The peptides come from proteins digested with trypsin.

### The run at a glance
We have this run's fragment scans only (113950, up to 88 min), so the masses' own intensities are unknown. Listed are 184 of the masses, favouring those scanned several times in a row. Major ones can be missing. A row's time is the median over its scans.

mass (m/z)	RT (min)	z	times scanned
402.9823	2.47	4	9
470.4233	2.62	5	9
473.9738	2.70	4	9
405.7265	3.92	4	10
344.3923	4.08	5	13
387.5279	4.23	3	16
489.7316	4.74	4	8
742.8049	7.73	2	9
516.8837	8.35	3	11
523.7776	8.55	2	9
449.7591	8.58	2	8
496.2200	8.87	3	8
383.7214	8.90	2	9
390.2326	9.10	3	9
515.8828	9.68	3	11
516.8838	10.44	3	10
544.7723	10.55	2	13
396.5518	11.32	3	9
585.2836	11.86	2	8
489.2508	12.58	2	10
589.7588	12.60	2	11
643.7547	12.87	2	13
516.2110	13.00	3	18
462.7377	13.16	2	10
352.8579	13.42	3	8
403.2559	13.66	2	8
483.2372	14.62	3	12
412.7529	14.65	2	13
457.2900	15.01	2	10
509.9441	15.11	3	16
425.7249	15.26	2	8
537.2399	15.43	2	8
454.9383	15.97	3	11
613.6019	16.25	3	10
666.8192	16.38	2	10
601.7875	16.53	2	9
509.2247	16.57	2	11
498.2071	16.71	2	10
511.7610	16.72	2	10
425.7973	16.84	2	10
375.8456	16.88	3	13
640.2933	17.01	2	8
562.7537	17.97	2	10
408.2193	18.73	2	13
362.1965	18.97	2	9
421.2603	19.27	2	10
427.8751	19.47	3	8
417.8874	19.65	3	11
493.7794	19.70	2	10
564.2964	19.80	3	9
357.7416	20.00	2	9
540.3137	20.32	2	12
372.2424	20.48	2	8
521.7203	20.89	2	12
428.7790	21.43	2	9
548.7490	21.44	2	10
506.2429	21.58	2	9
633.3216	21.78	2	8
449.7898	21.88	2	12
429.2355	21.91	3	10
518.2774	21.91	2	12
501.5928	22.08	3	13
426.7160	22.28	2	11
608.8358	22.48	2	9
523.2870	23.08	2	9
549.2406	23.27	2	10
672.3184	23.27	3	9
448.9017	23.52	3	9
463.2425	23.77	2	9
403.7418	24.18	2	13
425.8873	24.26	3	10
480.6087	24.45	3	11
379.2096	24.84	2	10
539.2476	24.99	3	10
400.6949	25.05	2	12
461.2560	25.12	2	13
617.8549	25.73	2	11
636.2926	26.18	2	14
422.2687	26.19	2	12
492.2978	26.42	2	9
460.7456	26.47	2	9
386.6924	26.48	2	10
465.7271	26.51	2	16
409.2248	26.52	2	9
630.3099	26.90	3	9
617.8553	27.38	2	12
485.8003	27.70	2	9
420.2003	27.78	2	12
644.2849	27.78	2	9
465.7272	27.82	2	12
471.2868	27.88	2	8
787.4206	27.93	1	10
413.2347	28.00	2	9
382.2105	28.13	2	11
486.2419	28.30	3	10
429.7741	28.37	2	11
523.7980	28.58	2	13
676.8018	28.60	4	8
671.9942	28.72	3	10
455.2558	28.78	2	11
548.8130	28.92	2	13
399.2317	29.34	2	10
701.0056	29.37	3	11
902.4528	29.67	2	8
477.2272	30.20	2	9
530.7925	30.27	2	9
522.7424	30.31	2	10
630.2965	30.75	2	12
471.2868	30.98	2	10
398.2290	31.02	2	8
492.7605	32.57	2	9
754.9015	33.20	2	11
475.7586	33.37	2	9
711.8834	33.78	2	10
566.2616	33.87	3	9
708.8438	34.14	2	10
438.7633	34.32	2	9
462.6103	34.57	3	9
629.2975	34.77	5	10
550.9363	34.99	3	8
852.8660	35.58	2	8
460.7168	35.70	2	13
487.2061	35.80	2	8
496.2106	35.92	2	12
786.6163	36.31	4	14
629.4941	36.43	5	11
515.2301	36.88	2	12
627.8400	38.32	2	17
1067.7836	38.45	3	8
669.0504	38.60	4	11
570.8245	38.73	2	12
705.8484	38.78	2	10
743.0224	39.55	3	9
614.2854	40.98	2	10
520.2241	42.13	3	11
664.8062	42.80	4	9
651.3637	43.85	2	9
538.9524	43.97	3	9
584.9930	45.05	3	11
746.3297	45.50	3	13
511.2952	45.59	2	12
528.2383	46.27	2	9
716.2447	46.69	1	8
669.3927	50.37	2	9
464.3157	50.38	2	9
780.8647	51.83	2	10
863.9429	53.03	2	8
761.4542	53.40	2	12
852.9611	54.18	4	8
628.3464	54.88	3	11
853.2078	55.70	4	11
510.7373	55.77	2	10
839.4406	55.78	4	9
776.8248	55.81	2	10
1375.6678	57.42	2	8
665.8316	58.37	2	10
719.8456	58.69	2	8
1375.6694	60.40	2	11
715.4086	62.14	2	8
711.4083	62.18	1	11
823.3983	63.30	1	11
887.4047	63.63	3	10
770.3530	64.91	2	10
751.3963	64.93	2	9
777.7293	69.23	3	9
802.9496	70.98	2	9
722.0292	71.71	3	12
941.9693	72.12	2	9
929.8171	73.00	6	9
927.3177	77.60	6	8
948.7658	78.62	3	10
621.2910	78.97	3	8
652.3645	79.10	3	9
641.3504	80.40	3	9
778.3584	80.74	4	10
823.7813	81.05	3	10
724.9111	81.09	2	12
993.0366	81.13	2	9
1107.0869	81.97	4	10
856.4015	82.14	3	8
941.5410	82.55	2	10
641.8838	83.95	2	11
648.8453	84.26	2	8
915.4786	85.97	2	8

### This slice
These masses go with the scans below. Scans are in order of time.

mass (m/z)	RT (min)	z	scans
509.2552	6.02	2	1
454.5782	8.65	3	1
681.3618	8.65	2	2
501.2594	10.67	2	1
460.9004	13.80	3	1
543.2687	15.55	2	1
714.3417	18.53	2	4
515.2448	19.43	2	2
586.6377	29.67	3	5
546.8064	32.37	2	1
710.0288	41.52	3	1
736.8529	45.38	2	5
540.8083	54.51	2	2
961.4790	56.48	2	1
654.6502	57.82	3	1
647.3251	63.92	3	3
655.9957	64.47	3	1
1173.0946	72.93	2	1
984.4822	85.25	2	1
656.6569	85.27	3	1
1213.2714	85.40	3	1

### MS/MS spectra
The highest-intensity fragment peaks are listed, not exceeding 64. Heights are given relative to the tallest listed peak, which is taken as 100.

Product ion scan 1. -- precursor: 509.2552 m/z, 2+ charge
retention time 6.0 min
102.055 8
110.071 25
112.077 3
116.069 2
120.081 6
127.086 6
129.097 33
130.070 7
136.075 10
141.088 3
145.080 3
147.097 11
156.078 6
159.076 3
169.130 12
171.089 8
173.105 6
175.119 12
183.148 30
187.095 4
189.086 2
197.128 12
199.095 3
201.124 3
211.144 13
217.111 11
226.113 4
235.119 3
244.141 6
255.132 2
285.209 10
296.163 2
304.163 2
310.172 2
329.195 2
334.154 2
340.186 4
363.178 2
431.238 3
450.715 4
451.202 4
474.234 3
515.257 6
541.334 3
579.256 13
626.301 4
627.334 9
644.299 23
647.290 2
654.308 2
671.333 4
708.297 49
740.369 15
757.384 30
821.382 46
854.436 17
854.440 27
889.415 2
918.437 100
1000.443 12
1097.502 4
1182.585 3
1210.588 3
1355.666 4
Peak annotations: {"102.055": "Imm-E", "175.119": "y1", "197.128": "b2", "304.163": "y2", "340.186": "internal-PLE", "450.715": "y7-H2O++", "451.202": "y3", "515.257": "y4-CH4SO", "579.256": "y4", "644.299": "y5-CH4SO", "708.297": "y5", "757.384": "y6-CH4SO", "821.382": "y6", "854.436": "y7-CH4SO", "918.437": "y7"}
Potential peptides: {"VPLEQM(ox)ER": "confident, 99%"}

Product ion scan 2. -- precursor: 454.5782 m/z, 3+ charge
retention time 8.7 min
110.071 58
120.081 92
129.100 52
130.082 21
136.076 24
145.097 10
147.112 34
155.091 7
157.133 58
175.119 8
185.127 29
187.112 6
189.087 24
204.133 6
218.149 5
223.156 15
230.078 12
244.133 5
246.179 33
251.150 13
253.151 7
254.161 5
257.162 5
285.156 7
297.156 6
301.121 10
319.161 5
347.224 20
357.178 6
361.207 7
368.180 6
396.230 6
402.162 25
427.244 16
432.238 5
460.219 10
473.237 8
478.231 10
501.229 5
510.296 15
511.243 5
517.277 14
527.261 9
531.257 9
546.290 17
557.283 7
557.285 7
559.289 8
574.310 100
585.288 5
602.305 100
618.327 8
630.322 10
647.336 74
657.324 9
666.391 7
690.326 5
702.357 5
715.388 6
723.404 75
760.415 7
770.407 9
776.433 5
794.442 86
Peak annotations: {"120.081": "Imm-F", "147.112": "y1", "246.179": "y2", "254.161": "b2", "361.207": "y3", "402.162": "internal-TAND", "546.290": "y5", "559.289": "internal-PSNFI", "574.310": "a5", "585.288": "b5-NH3", "602.305": "b5", "630.322": "y6-NH3", "647.336": "y6", "715.388": "b6", "760.415": "y7"}
Potential peptides: {"RPSNFITANDVK": "confident, 99%"}
Likely co-fragmented peptide: HLFEYAK (2+, m/z 454.24): y2 218.149, b2 251.150, b4 527.261, y5 657.324, b5 690.326, y6 770.407

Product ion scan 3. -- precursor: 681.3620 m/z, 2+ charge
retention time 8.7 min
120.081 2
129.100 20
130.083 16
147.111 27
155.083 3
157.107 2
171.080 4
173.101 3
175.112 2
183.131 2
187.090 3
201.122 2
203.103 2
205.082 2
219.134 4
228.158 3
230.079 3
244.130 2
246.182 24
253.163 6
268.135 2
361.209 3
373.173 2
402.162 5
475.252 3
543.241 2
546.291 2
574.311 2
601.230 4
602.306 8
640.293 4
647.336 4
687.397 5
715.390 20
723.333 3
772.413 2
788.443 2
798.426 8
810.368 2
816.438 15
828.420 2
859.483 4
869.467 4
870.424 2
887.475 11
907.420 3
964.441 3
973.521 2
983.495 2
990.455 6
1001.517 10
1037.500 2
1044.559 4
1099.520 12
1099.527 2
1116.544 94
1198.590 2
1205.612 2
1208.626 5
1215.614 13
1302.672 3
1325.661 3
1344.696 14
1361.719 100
The same neutral mass as scan 2, in a different charge state and at about the same time. Shared peaks include scan 2's b5, b6, y1, y2, y3, y5 and y6.
Peak annotations: {"120.081": "Imm-F", "147.111": "y1", "230.079": "internal-ND", "246.182": "y2", "361.209": "y3", "402.162": "internal-TAND", "475.252": "y4", "546.291": "y5", "574.311": "a5", "602.306": "b5", "647.336": "y6", "687.397": "a6", "715.390": "b6", "788.443": "a7", "798.426": "b7-H2O", "816.438": "b7", "859.483": "a8", "869.467": "b8-H2O", "887.475": "b8", "973.521": "a9", "1001.517": "b9", "1099.520": "b10-NH3", "1116.544": "b10", "1198.590": "b11-NH3", "1205.612": "y11", "1215.614": "b11", "1361.719": "p"}
Potential peptides: {"RPSNFITANDVK": "confident, 99%"}

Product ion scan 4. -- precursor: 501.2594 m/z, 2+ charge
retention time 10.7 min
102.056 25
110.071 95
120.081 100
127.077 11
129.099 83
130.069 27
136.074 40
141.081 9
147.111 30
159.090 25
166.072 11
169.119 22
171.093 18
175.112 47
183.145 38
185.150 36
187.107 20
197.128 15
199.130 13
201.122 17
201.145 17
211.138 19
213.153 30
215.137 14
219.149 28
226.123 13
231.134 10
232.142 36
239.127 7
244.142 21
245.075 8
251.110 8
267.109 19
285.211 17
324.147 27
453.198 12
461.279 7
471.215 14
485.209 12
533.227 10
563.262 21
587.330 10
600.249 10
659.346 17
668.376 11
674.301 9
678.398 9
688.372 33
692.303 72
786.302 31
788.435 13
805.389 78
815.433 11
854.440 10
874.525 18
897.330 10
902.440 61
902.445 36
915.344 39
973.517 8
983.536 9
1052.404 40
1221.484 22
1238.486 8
Relative to scan 1, the neutral mass is about 15.99 Da lighter. Recurring here: scan 1's b2. Shifted by that mass: scan 1's y4 to 563.262, y5 to 692.303, y6 to 805.389, y7 to 902.440.
Peak annotations: {"102.056": "Imm-E", "197.128": "b2", "563.262": "y4", "692.303": "y5", "805.389": "y6", "902.440": "y7"}
Potential peptides: {"VPLEQMER": "confident, 99%"}

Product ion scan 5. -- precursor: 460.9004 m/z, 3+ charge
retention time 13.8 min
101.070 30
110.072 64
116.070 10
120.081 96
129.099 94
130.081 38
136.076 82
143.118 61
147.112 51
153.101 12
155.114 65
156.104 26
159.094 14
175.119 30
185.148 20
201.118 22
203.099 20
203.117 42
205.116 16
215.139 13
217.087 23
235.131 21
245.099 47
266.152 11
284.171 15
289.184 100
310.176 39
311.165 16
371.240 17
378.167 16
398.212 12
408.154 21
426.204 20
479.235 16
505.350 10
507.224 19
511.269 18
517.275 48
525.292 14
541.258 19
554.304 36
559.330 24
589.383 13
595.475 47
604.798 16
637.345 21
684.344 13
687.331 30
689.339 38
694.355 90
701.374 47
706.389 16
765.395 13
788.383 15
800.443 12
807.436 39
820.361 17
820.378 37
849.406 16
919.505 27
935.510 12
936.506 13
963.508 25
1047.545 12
Peak annotations: {"110.072": "Imm-H", "120.081": "Imm-F", "136.076": "Imm-Y", "147.112": "y1", "284.171": "y2", "398.212": "y3", "507.224": "internal-PM(ox)YV", "554.304": "y5", "684.344": "y6-NH3", "701.374": "y6", "800.443": "y7", "963.508": "y8"}
Potential peptides: {"TAPM(ox)YVFGVNHK with an M+1 precursor": "leaning, 75%", "TAP(ox)MYVFGVNHK with an M+1 precursor": "doubtful, 15%"}

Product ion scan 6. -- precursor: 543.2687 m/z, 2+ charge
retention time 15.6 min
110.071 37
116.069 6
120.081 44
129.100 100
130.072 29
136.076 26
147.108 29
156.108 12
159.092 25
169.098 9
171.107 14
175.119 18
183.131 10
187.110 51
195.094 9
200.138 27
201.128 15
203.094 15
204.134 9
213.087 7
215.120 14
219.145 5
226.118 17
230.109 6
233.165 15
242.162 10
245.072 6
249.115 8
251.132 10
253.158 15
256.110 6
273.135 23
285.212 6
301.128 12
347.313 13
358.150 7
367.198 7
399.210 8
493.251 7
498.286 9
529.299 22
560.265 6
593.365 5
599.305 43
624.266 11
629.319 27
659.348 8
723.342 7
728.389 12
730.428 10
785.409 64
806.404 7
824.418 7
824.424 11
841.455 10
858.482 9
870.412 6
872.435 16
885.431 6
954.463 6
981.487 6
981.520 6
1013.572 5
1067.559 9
Peak annotations: {"110.071": "Imm-H", "159.092": "Imm-W", "175.119": "y1", "273.135": "a2", "301.128": "b2", "358.150": "b3", "399.210": "y3", "629.319": "y5", "728.389": "y6", "785.409": "y7", "954.463": "y8-NH3"}
Potential peptides: {"NWGVMVSHR": "confident, 99%"}

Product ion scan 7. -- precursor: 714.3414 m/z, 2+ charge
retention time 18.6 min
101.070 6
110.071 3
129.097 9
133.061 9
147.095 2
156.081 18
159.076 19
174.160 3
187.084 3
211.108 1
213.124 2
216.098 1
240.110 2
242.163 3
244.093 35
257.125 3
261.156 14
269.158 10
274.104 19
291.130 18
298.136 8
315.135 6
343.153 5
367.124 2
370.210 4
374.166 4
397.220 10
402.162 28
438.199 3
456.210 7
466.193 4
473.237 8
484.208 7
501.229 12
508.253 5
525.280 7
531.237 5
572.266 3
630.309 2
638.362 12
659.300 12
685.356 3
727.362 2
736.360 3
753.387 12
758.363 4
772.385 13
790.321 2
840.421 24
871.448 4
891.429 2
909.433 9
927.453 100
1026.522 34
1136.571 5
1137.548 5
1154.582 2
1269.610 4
Peak annotations: {"101.070": "Imm-Q", "110.071": "Imm-H", "159.076": "b2", "216.098": "internal-DQ-CO", "244.093": "internal-DQ", "257.125": "internal-QQ", "269.158": "y2", "274.104": "b3", "370.210": "internal-LQQ", "374.166": "a4", "397.220": "y3", "402.162": "b4", "473.237": "a5", "484.208": "b5-NH3", "501.229": "b5", "508.253": "y4-NH3", "525.280": "y4", "638.362": "y5", "736.360": "y6-NH3", "753.387": "y6", "790.321": "b8", "840.421": "y7", "927.453": "y8", "1026.522": "y9", "1136.571": "y10-H2O", "1137.548": "y10-NH3", "1154.582": "y10", "1269.610": "y11"}
Potential peptides: {"SADQVSSDLQQIH": "confident, 99%"}

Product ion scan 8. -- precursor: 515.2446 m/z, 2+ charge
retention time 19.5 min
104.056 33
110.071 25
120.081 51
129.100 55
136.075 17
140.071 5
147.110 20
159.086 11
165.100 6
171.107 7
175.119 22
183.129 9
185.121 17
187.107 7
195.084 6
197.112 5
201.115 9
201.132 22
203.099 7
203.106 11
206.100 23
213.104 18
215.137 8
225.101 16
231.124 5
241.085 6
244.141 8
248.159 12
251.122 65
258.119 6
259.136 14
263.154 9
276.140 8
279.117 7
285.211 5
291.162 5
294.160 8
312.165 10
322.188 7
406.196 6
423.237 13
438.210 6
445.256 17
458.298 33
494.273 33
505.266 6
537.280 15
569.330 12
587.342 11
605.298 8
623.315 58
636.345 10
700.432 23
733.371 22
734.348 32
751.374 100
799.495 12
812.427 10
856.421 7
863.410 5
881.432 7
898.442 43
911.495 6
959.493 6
Peak annotations: {"120.081": "Imm-F", "175.119": "y1", "251.122": "a2", "279.117": "b2", "312.165": "y5++", "322.188": "y2", "423.237": "y3", "494.273": "y4", "623.315": "y5", "733.371": "y6-H2O", "734.348": "y6-NH3", "751.374": "y6", "898.442": "y7"}
Potential peptides: {"MFQEATFR": "confident, 99%"}

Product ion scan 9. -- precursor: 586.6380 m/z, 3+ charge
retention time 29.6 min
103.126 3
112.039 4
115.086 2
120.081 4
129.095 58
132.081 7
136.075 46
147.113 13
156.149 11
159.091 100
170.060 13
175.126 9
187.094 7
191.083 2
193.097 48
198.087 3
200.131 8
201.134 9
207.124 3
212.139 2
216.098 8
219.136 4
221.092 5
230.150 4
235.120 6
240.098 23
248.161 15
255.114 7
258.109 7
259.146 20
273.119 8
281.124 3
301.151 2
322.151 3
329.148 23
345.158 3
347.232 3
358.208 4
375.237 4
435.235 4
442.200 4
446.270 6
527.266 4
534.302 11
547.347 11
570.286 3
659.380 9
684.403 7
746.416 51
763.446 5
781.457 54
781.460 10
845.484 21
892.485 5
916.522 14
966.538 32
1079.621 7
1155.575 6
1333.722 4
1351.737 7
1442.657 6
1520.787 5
Peak annotations: {"136.075": "Imm-Y", "147.113": "y1", "159.091": "Imm-W", "193.097": "a2", "198.087": "internal-TN-H2O", "207.124": "internal-PH-CO", "216.098": "internal-TN", "221.092": "b2", "230.150": "y2-H2O", "235.120": "internal-PH", "248.161": "y2", "273.119": "internal-GTN", "322.151": "internal-PHS", "345.158": "internal-WGT", "347.232": "y3", "435.235": "internal-PHSL", "534.302": "internal-PHSLV", "547.347": "y5", "684.403": "y6", "763.446": "y7-H2O", "781.457": "y7", "892.485": "y8-NH3", "966.538": "y9", "1079.621": "y10", "1333.722": "y13-H2O", "1351.737": "y13", "1520.787": "y14-NH3"}
Potential peptides: {"GYWGTNLGQPHSLVTK": "confident, 99%"}

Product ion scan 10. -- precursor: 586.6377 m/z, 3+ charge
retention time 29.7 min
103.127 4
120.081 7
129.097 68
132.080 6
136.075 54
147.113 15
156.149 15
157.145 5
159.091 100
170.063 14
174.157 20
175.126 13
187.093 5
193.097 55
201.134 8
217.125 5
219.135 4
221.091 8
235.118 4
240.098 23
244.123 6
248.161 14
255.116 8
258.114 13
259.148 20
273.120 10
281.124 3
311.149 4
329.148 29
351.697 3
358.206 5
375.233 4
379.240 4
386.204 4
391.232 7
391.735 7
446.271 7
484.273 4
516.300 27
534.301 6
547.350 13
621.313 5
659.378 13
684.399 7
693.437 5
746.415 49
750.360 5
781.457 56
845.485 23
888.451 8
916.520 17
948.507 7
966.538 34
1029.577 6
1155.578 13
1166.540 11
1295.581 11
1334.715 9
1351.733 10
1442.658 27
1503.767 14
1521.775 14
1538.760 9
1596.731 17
The same precursor as scan 9 and at about the same time. Shared peaks include that scan's b2, y1, y2, y5, y6, y7, y9 and y13.
Peak annotations: {"136.075": "Imm-Y", "147.113": "y1", "159.091": "Imm-W", "193.097": "a2", "221.091": "b2", "248.161": "y2", "273.120": "internal-GTN", "386.204": "internal-GTNL", "391.232": "y7++", "534.301": "internal-PHSLV", "547.350": "y5", "684.399": "y6", "781.457": "y7", "966.538": "y9", "1334.715": "y13-NH3", "1351.733": "y13"}
Potential peptides: {"GYWGTNLGQPHSLVTK": "confident, 99%"}
Likely co-fragmented peptide: YGPFEYDADEELRR (3+, m/z 587.27): y7 888.451, y9 1166.540, y10 1295.581, y11 1442.658, y13 1596.731

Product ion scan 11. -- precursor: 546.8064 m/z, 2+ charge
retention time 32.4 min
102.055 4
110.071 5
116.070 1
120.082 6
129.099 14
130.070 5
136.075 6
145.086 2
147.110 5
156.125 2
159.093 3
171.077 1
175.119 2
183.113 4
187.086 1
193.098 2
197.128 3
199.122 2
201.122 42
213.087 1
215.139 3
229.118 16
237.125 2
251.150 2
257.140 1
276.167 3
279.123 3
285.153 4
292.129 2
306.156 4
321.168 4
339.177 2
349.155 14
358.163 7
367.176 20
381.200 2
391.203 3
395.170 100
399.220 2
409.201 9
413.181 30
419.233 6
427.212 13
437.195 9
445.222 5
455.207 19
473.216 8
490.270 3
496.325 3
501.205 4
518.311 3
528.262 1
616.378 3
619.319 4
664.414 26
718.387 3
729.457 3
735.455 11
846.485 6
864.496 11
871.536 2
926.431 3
Peak annotations: {"102.055": "Imm-E", "110.071": "Imm-H", "147.110": "y1", "201.122": "a2", "229.118": "b2", "306.156": "internal-PAH", "358.163": "b3", "496.325": "y4", "518.311": "internal-PAHIV", "664.414": "y6", "735.455": "y7", "846.485": "y8-H2O", "864.496": "y8"}
Potential peptides: {"DLEAPAHIVK": "fairly confident, 85%"}

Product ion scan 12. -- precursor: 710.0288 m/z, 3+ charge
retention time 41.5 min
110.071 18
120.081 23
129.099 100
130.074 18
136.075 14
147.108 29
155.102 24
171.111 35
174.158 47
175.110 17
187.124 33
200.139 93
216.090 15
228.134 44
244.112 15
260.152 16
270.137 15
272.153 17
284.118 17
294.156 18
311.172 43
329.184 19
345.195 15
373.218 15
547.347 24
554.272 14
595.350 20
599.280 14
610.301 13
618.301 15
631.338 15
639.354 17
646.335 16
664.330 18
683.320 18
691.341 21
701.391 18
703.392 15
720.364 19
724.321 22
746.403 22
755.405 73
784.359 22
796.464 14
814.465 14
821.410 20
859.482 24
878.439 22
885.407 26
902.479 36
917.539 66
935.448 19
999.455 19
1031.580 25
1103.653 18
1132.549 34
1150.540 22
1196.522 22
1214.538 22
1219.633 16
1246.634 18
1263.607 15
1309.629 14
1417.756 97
Peak annotations: no ion series assigned
Potential peptides: not identified

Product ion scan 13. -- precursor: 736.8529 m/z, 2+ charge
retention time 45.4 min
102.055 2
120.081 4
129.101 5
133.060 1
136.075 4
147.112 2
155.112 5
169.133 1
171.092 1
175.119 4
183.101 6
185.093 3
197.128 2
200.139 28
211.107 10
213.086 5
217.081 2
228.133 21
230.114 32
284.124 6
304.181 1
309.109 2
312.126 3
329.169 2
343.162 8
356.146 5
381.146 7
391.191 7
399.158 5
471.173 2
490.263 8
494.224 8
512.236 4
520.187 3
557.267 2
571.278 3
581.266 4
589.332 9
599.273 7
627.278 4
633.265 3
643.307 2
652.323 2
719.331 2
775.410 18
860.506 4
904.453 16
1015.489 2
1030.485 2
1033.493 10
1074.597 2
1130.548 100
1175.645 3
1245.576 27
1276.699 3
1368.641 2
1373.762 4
Peak annotations: {"102.055": "Imm-E", "175.119": "y1", "185.093": "internal-DP-CO", "200.139": "a2", "211.107": "b2-NH3", "213.086": "internal-DP", "217.081": "internal-SE", "228.133": "b2", "343.162": "b3", "356.146": "internal-PEE", "391.191": "y3", "471.173": "internal-DPEE", "490.263": "y4", "557.267": "y9-NH3++", "589.332": "y5", "775.410": "y6", "904.453": "y7", "1015.489": "y8-H2O", "1033.493": "y8", "1130.548": "y9", "1245.576": "y10"}
Potential peptides: {"NLDPEEWVVSER": "confident, 99%"}

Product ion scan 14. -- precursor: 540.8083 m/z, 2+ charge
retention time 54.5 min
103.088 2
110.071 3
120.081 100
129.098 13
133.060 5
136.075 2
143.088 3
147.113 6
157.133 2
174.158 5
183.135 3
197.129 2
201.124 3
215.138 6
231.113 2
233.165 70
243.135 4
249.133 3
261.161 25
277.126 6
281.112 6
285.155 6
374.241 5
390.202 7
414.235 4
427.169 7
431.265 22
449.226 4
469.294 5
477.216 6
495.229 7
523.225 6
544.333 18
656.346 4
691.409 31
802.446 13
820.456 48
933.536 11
Peak annotations: {"120.081": "Imm-F", "147.113": "y1", "215.138": "internal-LE-CO", "233.165": "a2", "243.135": "internal-LE", "261.161": "b2", "285.155": "internal-IGN", "374.241": "y3", "390.202": "b3", "414.235": "y4-NH3", "431.265": "y4", "691.409": "y6", "802.446": "y7-H2O", "820.456": "y7", "933.536": "y8"}
Potential peptides: {"FLEFIGNLK": "confident, 99%"}

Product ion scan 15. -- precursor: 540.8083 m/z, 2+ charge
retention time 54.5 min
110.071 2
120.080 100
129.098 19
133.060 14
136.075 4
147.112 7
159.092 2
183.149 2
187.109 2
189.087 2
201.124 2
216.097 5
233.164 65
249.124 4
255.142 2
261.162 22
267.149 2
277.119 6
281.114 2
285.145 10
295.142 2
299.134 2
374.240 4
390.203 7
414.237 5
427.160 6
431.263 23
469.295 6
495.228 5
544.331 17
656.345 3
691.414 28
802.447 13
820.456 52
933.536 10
The same precursor as scan 14 and at about the same time. Shared peaks include scan 14's b2, b3, y1, y3, y4, y6, y7 and y8.
Peak annotations: {"120.080": "Imm-F", "147.112": "y1", "233.164": "a2", "249.124": "internal-EF-CO", "261.162": "b2", "277.119": "internal-EF", "374.240": "y3", "390.203": "b3", "414.237": "y4-NH3", "431.263": "y4", "691.414": "y6", "802.447": "y7-H2O", "820.456": "y7", "933.536": "y8"}
Potential peptides: {"FLEFIGNLK": "confident, 99%"}

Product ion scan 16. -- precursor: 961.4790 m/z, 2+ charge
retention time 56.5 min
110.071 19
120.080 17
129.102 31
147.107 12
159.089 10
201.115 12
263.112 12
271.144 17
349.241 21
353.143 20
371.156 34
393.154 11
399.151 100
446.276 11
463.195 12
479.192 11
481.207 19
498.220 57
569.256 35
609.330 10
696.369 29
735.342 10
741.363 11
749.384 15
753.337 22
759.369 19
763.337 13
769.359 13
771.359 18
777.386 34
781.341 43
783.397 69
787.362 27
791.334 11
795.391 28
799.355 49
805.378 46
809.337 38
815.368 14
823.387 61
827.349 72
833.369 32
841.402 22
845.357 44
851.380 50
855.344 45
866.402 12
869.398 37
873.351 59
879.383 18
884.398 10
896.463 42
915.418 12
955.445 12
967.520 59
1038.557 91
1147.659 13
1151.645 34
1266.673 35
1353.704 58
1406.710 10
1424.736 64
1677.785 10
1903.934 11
Peak annotations: {"371.156": "a4", "399.151": "b4", "446.276": "y4", "498.220": "b5", "569.256": "b6", "609.330": "y5", "696.369": "y6", "783.397": "y7", "866.402": "b9-H2O", "884.398": "b9", "955.445": "b10", "967.520": "y9", "1038.557": "y10", "1151.645": "y11", "1266.673": "y12", "1353.704": "y13", "1406.710": "y14-H2O", "1424.736": "y14"}
Potential peptides: {"S(-h2o)AEEVASDIAALSSYGTIR": "tentative, 55%", "SAE(-h2o)EVASDIAALSSYGTIR": "doubtful, 15%", "SAEE(-h2o)VASDIAALSSYGTIR": "doubtful, 15%"}

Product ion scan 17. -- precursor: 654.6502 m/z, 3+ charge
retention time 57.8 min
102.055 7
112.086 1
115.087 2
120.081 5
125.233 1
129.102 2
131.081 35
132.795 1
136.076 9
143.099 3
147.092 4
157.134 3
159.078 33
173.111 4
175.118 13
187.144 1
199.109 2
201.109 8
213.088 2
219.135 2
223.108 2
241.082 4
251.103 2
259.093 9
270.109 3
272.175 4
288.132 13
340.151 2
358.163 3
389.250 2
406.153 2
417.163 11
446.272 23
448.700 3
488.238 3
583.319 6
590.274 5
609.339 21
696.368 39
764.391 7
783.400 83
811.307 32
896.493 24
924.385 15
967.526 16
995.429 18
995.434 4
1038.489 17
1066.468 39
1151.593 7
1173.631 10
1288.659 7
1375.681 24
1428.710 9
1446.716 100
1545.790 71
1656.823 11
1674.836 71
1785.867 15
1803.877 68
Peak annotations: {"102.055": "Imm-E", "112.086": "Imm-R-NH3", "131.081": "a2", "136.076": "Imm-Y", "159.078": "b2", "175.118": "y1", "223.108": "internal-SY-CO", "241.082": "internal-EE-H2O", "251.103": "internal-SY", "259.093": "internal-EE", "270.109": "b3-H2O", "340.151": "internal-EEV-H2O", "358.163": "internal-EEV", "389.250": "y3", "417.163": "b4", "446.272": "y4", "609.339": "y5", "696.368": "y6", "764.391": "y15-H2O++", "783.400": "y7", "811.307": "b8", "896.493": "y8", "924.385": "b9", "967.526": "y9", "995.429": "b10", "1066.468": "b11", "1288.659": "y12", "1375.681": "y13", "1428.710": "y14-H2O", "1446.716": "y14", "1545.790": "y15", "1656.823": "y16-H2O", "1674.836": "y16", "1785.867": "y17-H2O", "1803.877": "y17"}
Potential peptides: {"SAEEVASDIAALSSYGTIR with a sodium ion in place of a proton (+21.982 Da); the site is not settled": "fairly confident, 90%"}

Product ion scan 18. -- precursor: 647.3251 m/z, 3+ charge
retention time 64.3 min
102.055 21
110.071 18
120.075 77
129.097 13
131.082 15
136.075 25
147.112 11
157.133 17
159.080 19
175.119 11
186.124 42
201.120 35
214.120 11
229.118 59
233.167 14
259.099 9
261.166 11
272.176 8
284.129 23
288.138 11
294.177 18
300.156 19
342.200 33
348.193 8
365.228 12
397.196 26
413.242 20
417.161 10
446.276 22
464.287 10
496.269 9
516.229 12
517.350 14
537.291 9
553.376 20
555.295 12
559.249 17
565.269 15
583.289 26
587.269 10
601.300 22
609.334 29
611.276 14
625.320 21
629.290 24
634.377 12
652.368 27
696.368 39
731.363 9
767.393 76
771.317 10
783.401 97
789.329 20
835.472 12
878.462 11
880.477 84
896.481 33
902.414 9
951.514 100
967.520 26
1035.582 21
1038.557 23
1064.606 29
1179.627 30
Against scan 17, the neutral mass is about 21.98 Da lighter. Shared peaks include scan 17's b4, y1, y4, y5, y6, y7, y8 and y9. Shifted by that mass: that scan's b8 to 789.329, b9 to 902.414.
Peak annotations: {"102.055": "Imm-E", "131.082": "a2", "136.075": "Imm-Y", "175.119": "y1", "186.124": "y3-H2O++", "300.156": "internal-EVA", "417.161": "b4", "446.276": "y4", "516.229": "b5", "587.269": "b6", "609.334": "y5", "625.320": "y12-NH3++", "696.368": "y6", "771.317": "b8-H2O", "783.401": "y7", "789.329": "b8", "878.462": "y8-H2O", "896.481": "y8", "902.414": "b9", "967.520": "y9", "1038.557": "y10"}
Potential peptides: {"SAEEVASDIAALSSYGTIR": "confident, 99%"}
Likely co-fragmented peptide: IDIAIDSTGIFK (2+, m/z 646.86): y1 147.112, b2 229.118, b3 342.200, b4 413.242, y4 464.287, y6 652.368, y7 767.393, y8 880.477, y9 951.514, y10 1064.606, y11 1179.627

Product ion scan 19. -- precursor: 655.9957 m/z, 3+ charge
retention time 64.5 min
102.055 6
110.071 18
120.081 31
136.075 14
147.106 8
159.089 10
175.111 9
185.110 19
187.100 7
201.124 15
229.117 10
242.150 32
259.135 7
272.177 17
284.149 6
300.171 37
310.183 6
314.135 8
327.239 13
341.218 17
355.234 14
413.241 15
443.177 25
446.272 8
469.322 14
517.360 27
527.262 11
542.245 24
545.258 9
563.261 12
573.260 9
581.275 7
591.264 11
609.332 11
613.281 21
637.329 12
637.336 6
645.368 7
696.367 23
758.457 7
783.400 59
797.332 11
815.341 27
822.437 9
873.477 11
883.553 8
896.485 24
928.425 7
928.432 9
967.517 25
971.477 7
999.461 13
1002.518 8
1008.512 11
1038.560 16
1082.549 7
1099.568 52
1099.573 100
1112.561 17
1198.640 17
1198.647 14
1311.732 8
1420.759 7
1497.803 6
Compared with scan 18, this peptide measures about 26.01 Da heavier. Shared peaks include that scan's y4, y5, y6, y7, y8, y9 and y10. Moved by the same mass: scan 18's b4 to 443.177, b5 to 542.245, b6 to 613.281, b8 to 815.341, b9 to 928.425.
Peak annotations: {"102.055": "Imm-E", "136.075": "Imm-Y", "314.135": "b3", "443.177": "b4", "446.272": "y4", "542.245": "b5", "609.332": "y5", "613.281": "b6", "696.367": "y6", "783.400": "y7", "797.332": "b8-H2O", "815.341": "b8", "896.485": "y8", "928.425": "b9", "967.517": "y9", "999.461": "b10", "1038.560": "y10"}
Potential peptides: {"(+26)-SAEEVASDIAALSSYGTIR": "fairly confident, 85%"}

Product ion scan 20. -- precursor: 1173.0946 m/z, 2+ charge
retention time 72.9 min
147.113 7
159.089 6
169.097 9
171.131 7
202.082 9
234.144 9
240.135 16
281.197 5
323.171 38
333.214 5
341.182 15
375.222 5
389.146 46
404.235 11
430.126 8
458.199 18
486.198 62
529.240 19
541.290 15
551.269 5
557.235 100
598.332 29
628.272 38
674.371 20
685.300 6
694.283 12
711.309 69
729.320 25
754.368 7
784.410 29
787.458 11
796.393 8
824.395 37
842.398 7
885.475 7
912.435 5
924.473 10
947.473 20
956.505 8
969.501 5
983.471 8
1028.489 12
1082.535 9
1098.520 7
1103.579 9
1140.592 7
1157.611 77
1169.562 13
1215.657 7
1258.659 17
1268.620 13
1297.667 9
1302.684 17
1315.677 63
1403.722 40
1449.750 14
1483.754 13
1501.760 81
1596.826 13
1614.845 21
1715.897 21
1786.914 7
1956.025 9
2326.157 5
Peak annotations: {"147.113": "y1", "375.222": "y3", "674.371": "y6", "787.458": "y7", "1215.657": "y11", "1302.684": "y12", "1449.750": "y13", "1596.826": "y14"}
Potential peptides: {"VVSTNTFFFSTNNVIGEIDIK": "fairly confident, 90%"}

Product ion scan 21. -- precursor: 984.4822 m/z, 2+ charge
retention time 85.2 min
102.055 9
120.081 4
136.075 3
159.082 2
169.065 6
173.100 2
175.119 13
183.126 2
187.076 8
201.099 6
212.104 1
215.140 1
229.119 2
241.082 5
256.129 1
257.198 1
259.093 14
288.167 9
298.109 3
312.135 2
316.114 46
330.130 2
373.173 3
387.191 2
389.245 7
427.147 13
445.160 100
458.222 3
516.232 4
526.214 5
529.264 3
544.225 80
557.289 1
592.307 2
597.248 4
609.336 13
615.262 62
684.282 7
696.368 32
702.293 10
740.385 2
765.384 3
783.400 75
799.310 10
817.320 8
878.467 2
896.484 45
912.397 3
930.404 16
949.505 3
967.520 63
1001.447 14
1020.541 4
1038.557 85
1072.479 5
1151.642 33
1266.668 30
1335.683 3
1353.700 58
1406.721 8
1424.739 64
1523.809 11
Against scan 18, this peptide measures about 28.00 Da heavier. Shared peaks include scan 18's y1, y5, y6, y7, y8, y9 and y10. Moved by the same mass: that scan's b4 to 445.160, b5 to 544.225, b6 to 615.262, b8 to 817.320, b9 to 930.404.
Peak annotations: {"102.055": "Imm-E", "136.075": "Imm-Y", "175.119": "y1", "215.140": "internal-TI", "229.119": "internal-EV", "241.082": "internal-EE-H2O", "259.093": "internal-EE", "316.114": "b3", "330.130": "internal-AEE", "373.173": "internal-VASD", "427.147": "b4-H2O", "445.160": "b4", "516.232": "a5", "526.214": "b5-H2O", "544.225": "b5", "592.307": "y5-NH3", "597.248": "b6-H2O", "609.336": "y5", "615.262": "b6", "684.282": "b7-H2O", "696.368": "y6", "702.293": "b7", "765.384": "y7-H2O", "783.400": "y7", "799.310": "b8-H2O", "817.320": "b8", "878.467": "y8-H2O", "896.484": "y8", "912.397": "b9-H2O", "930.404": "b9", "949.505": "y9-H2O", "967.520": "y9", "1001.447": "b10", "1020.541": "y10-H2O", "1038.557": "y10", "1072.479": "b11", "1151.642": "y11", "1266.668": "y12", "1335.683": "y13-H2O", "1353.700": "y13", "1406.721": "y14-H2O", "1424.739": "y14", "1523.809": "y15"}
Potential peptides: {"(fo)-SAEEVASDIAALSSYGTIR": "fairly confident, 85%"}

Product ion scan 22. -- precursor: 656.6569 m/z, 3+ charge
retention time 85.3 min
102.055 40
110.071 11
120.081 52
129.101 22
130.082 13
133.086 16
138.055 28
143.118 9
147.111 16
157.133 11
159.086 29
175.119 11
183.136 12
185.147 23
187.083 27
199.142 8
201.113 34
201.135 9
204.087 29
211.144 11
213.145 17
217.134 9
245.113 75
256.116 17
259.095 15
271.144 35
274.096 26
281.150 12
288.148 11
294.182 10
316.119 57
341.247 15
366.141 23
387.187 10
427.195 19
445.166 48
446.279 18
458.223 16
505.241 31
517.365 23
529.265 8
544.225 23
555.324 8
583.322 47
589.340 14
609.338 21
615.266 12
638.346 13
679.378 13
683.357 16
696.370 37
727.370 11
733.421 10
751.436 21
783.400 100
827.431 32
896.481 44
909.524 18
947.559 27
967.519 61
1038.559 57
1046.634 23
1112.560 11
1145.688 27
Same neutral mass as scan 21, at another charge and at about the same time. Shared peaks include scan 21's b6, y1, y5, y6, y7, y8, y9 and y10.
Peak annotations: {"102.055": "Imm-E", "175.119": "y1", "316.119": "b3", "387.187": "internal-EVAS", "446.279": "y4", "544.225": "b5", "609.338": "y5", "615.266": "b6", "696.370": "y6", "783.400": "y7", "896.481": "y8", "967.519": "y9", "1038.559": "y10"}
Potential peptides: {"(fo)-SAEEVASDIAALSSYGTIR": "fairly confident, 85%"}

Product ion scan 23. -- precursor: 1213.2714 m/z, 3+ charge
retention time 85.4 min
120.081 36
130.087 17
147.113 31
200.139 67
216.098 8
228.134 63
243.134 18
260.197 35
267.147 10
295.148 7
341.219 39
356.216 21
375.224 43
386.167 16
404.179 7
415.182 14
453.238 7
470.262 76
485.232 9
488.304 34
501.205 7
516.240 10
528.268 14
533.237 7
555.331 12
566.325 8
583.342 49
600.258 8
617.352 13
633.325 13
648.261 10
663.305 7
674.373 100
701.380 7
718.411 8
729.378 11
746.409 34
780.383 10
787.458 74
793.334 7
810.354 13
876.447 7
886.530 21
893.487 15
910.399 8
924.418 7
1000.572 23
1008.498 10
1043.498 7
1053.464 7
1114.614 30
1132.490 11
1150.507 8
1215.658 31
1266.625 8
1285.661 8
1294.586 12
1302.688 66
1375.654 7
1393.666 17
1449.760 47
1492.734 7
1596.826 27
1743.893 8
Relative to scan 20, this peptide measures about 1292.62 Da heavier. Shared peaks include scan 20's y1, y3, y6, y7, y11, y12, y13 and y14.
Peak annotations: {"120.081": "Imm-F", "130.087": "y1-NH3", "147.113": "y1", "200.139": "a2", "216.098": "internal-TN", "228.134": "b2", "243.134": "internal-IE", "260.197": "y2", "341.219": "b3", "356.216": "internal-IIE", "375.224": "y3", "404.179": "internal-STNT", "415.182": "internal-GEID", "453.238": "b4-NH3", "470.262": "b4", "488.304": "y4", "566.325": "b5-NH3", "583.342": "b5", "617.352": "y5", "674.373": "y6", "718.411": "a6", "729.378": "b6-NH3", "746.409": "b6", "787.458": "y7", "876.447": "b7-NH3", "886.530": "y8", "893.487": "b7", "1000.572": "y9", "1008.498": "b8", "1114.614": "y10", "1215.658": "y11", "1285.661": "y12-NH3", "1302.688": "y12", "1375.654": "b12-NH3", "1449.760": "y13", "1596.826": "y14", "1743.893": "y15"}
Potential peptides: {"NIIELYFDNGNVVSTNTFFFSTNNVIGEIDIK": "confident, 99%"}

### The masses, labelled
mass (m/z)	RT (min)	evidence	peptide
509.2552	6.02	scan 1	VPLEQM(ox)ER
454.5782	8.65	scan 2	RPSNFITANDVK
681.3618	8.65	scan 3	RPSNFITANDVK
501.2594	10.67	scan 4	VPLEQMER
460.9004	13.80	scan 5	TAPM(ox)YVFGVNHK with an M+1 precursor (site uncertain)
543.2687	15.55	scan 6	NWGVMVSHR
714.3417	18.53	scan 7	SADQVSSDLQQIH
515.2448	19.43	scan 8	MFQEATFR
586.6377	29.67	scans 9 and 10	GYWGTNLGQPHSLVTK
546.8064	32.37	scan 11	DLEAPAHIVK
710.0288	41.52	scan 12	unassigned
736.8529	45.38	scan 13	NLDPEEWVVSER
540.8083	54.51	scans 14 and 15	FLEFIGNLK
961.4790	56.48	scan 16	S(-h2o)AEEVASDIAALSSYGTIR (site uncertain)
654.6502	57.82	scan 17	SAEEVASDIAALSSYGTIR plus a sodium ion in place of a proton (+21.982 Da), site not determined
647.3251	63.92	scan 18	SAEEVASDIAALSSYGTIR
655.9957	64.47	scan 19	(+26)-SAEEVASDIAALSSYGTIR
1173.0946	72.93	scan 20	VVSTNTFFFSTNNVIGEIDIK
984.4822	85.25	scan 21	(fo)-SAEEVASDIAALSSYGTIR
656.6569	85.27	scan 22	(fo)-SAEEVASDIAALSSYGTIR
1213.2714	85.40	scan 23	NIIELYFDNGNVVSTNTFFFSTNNVIGEIDIK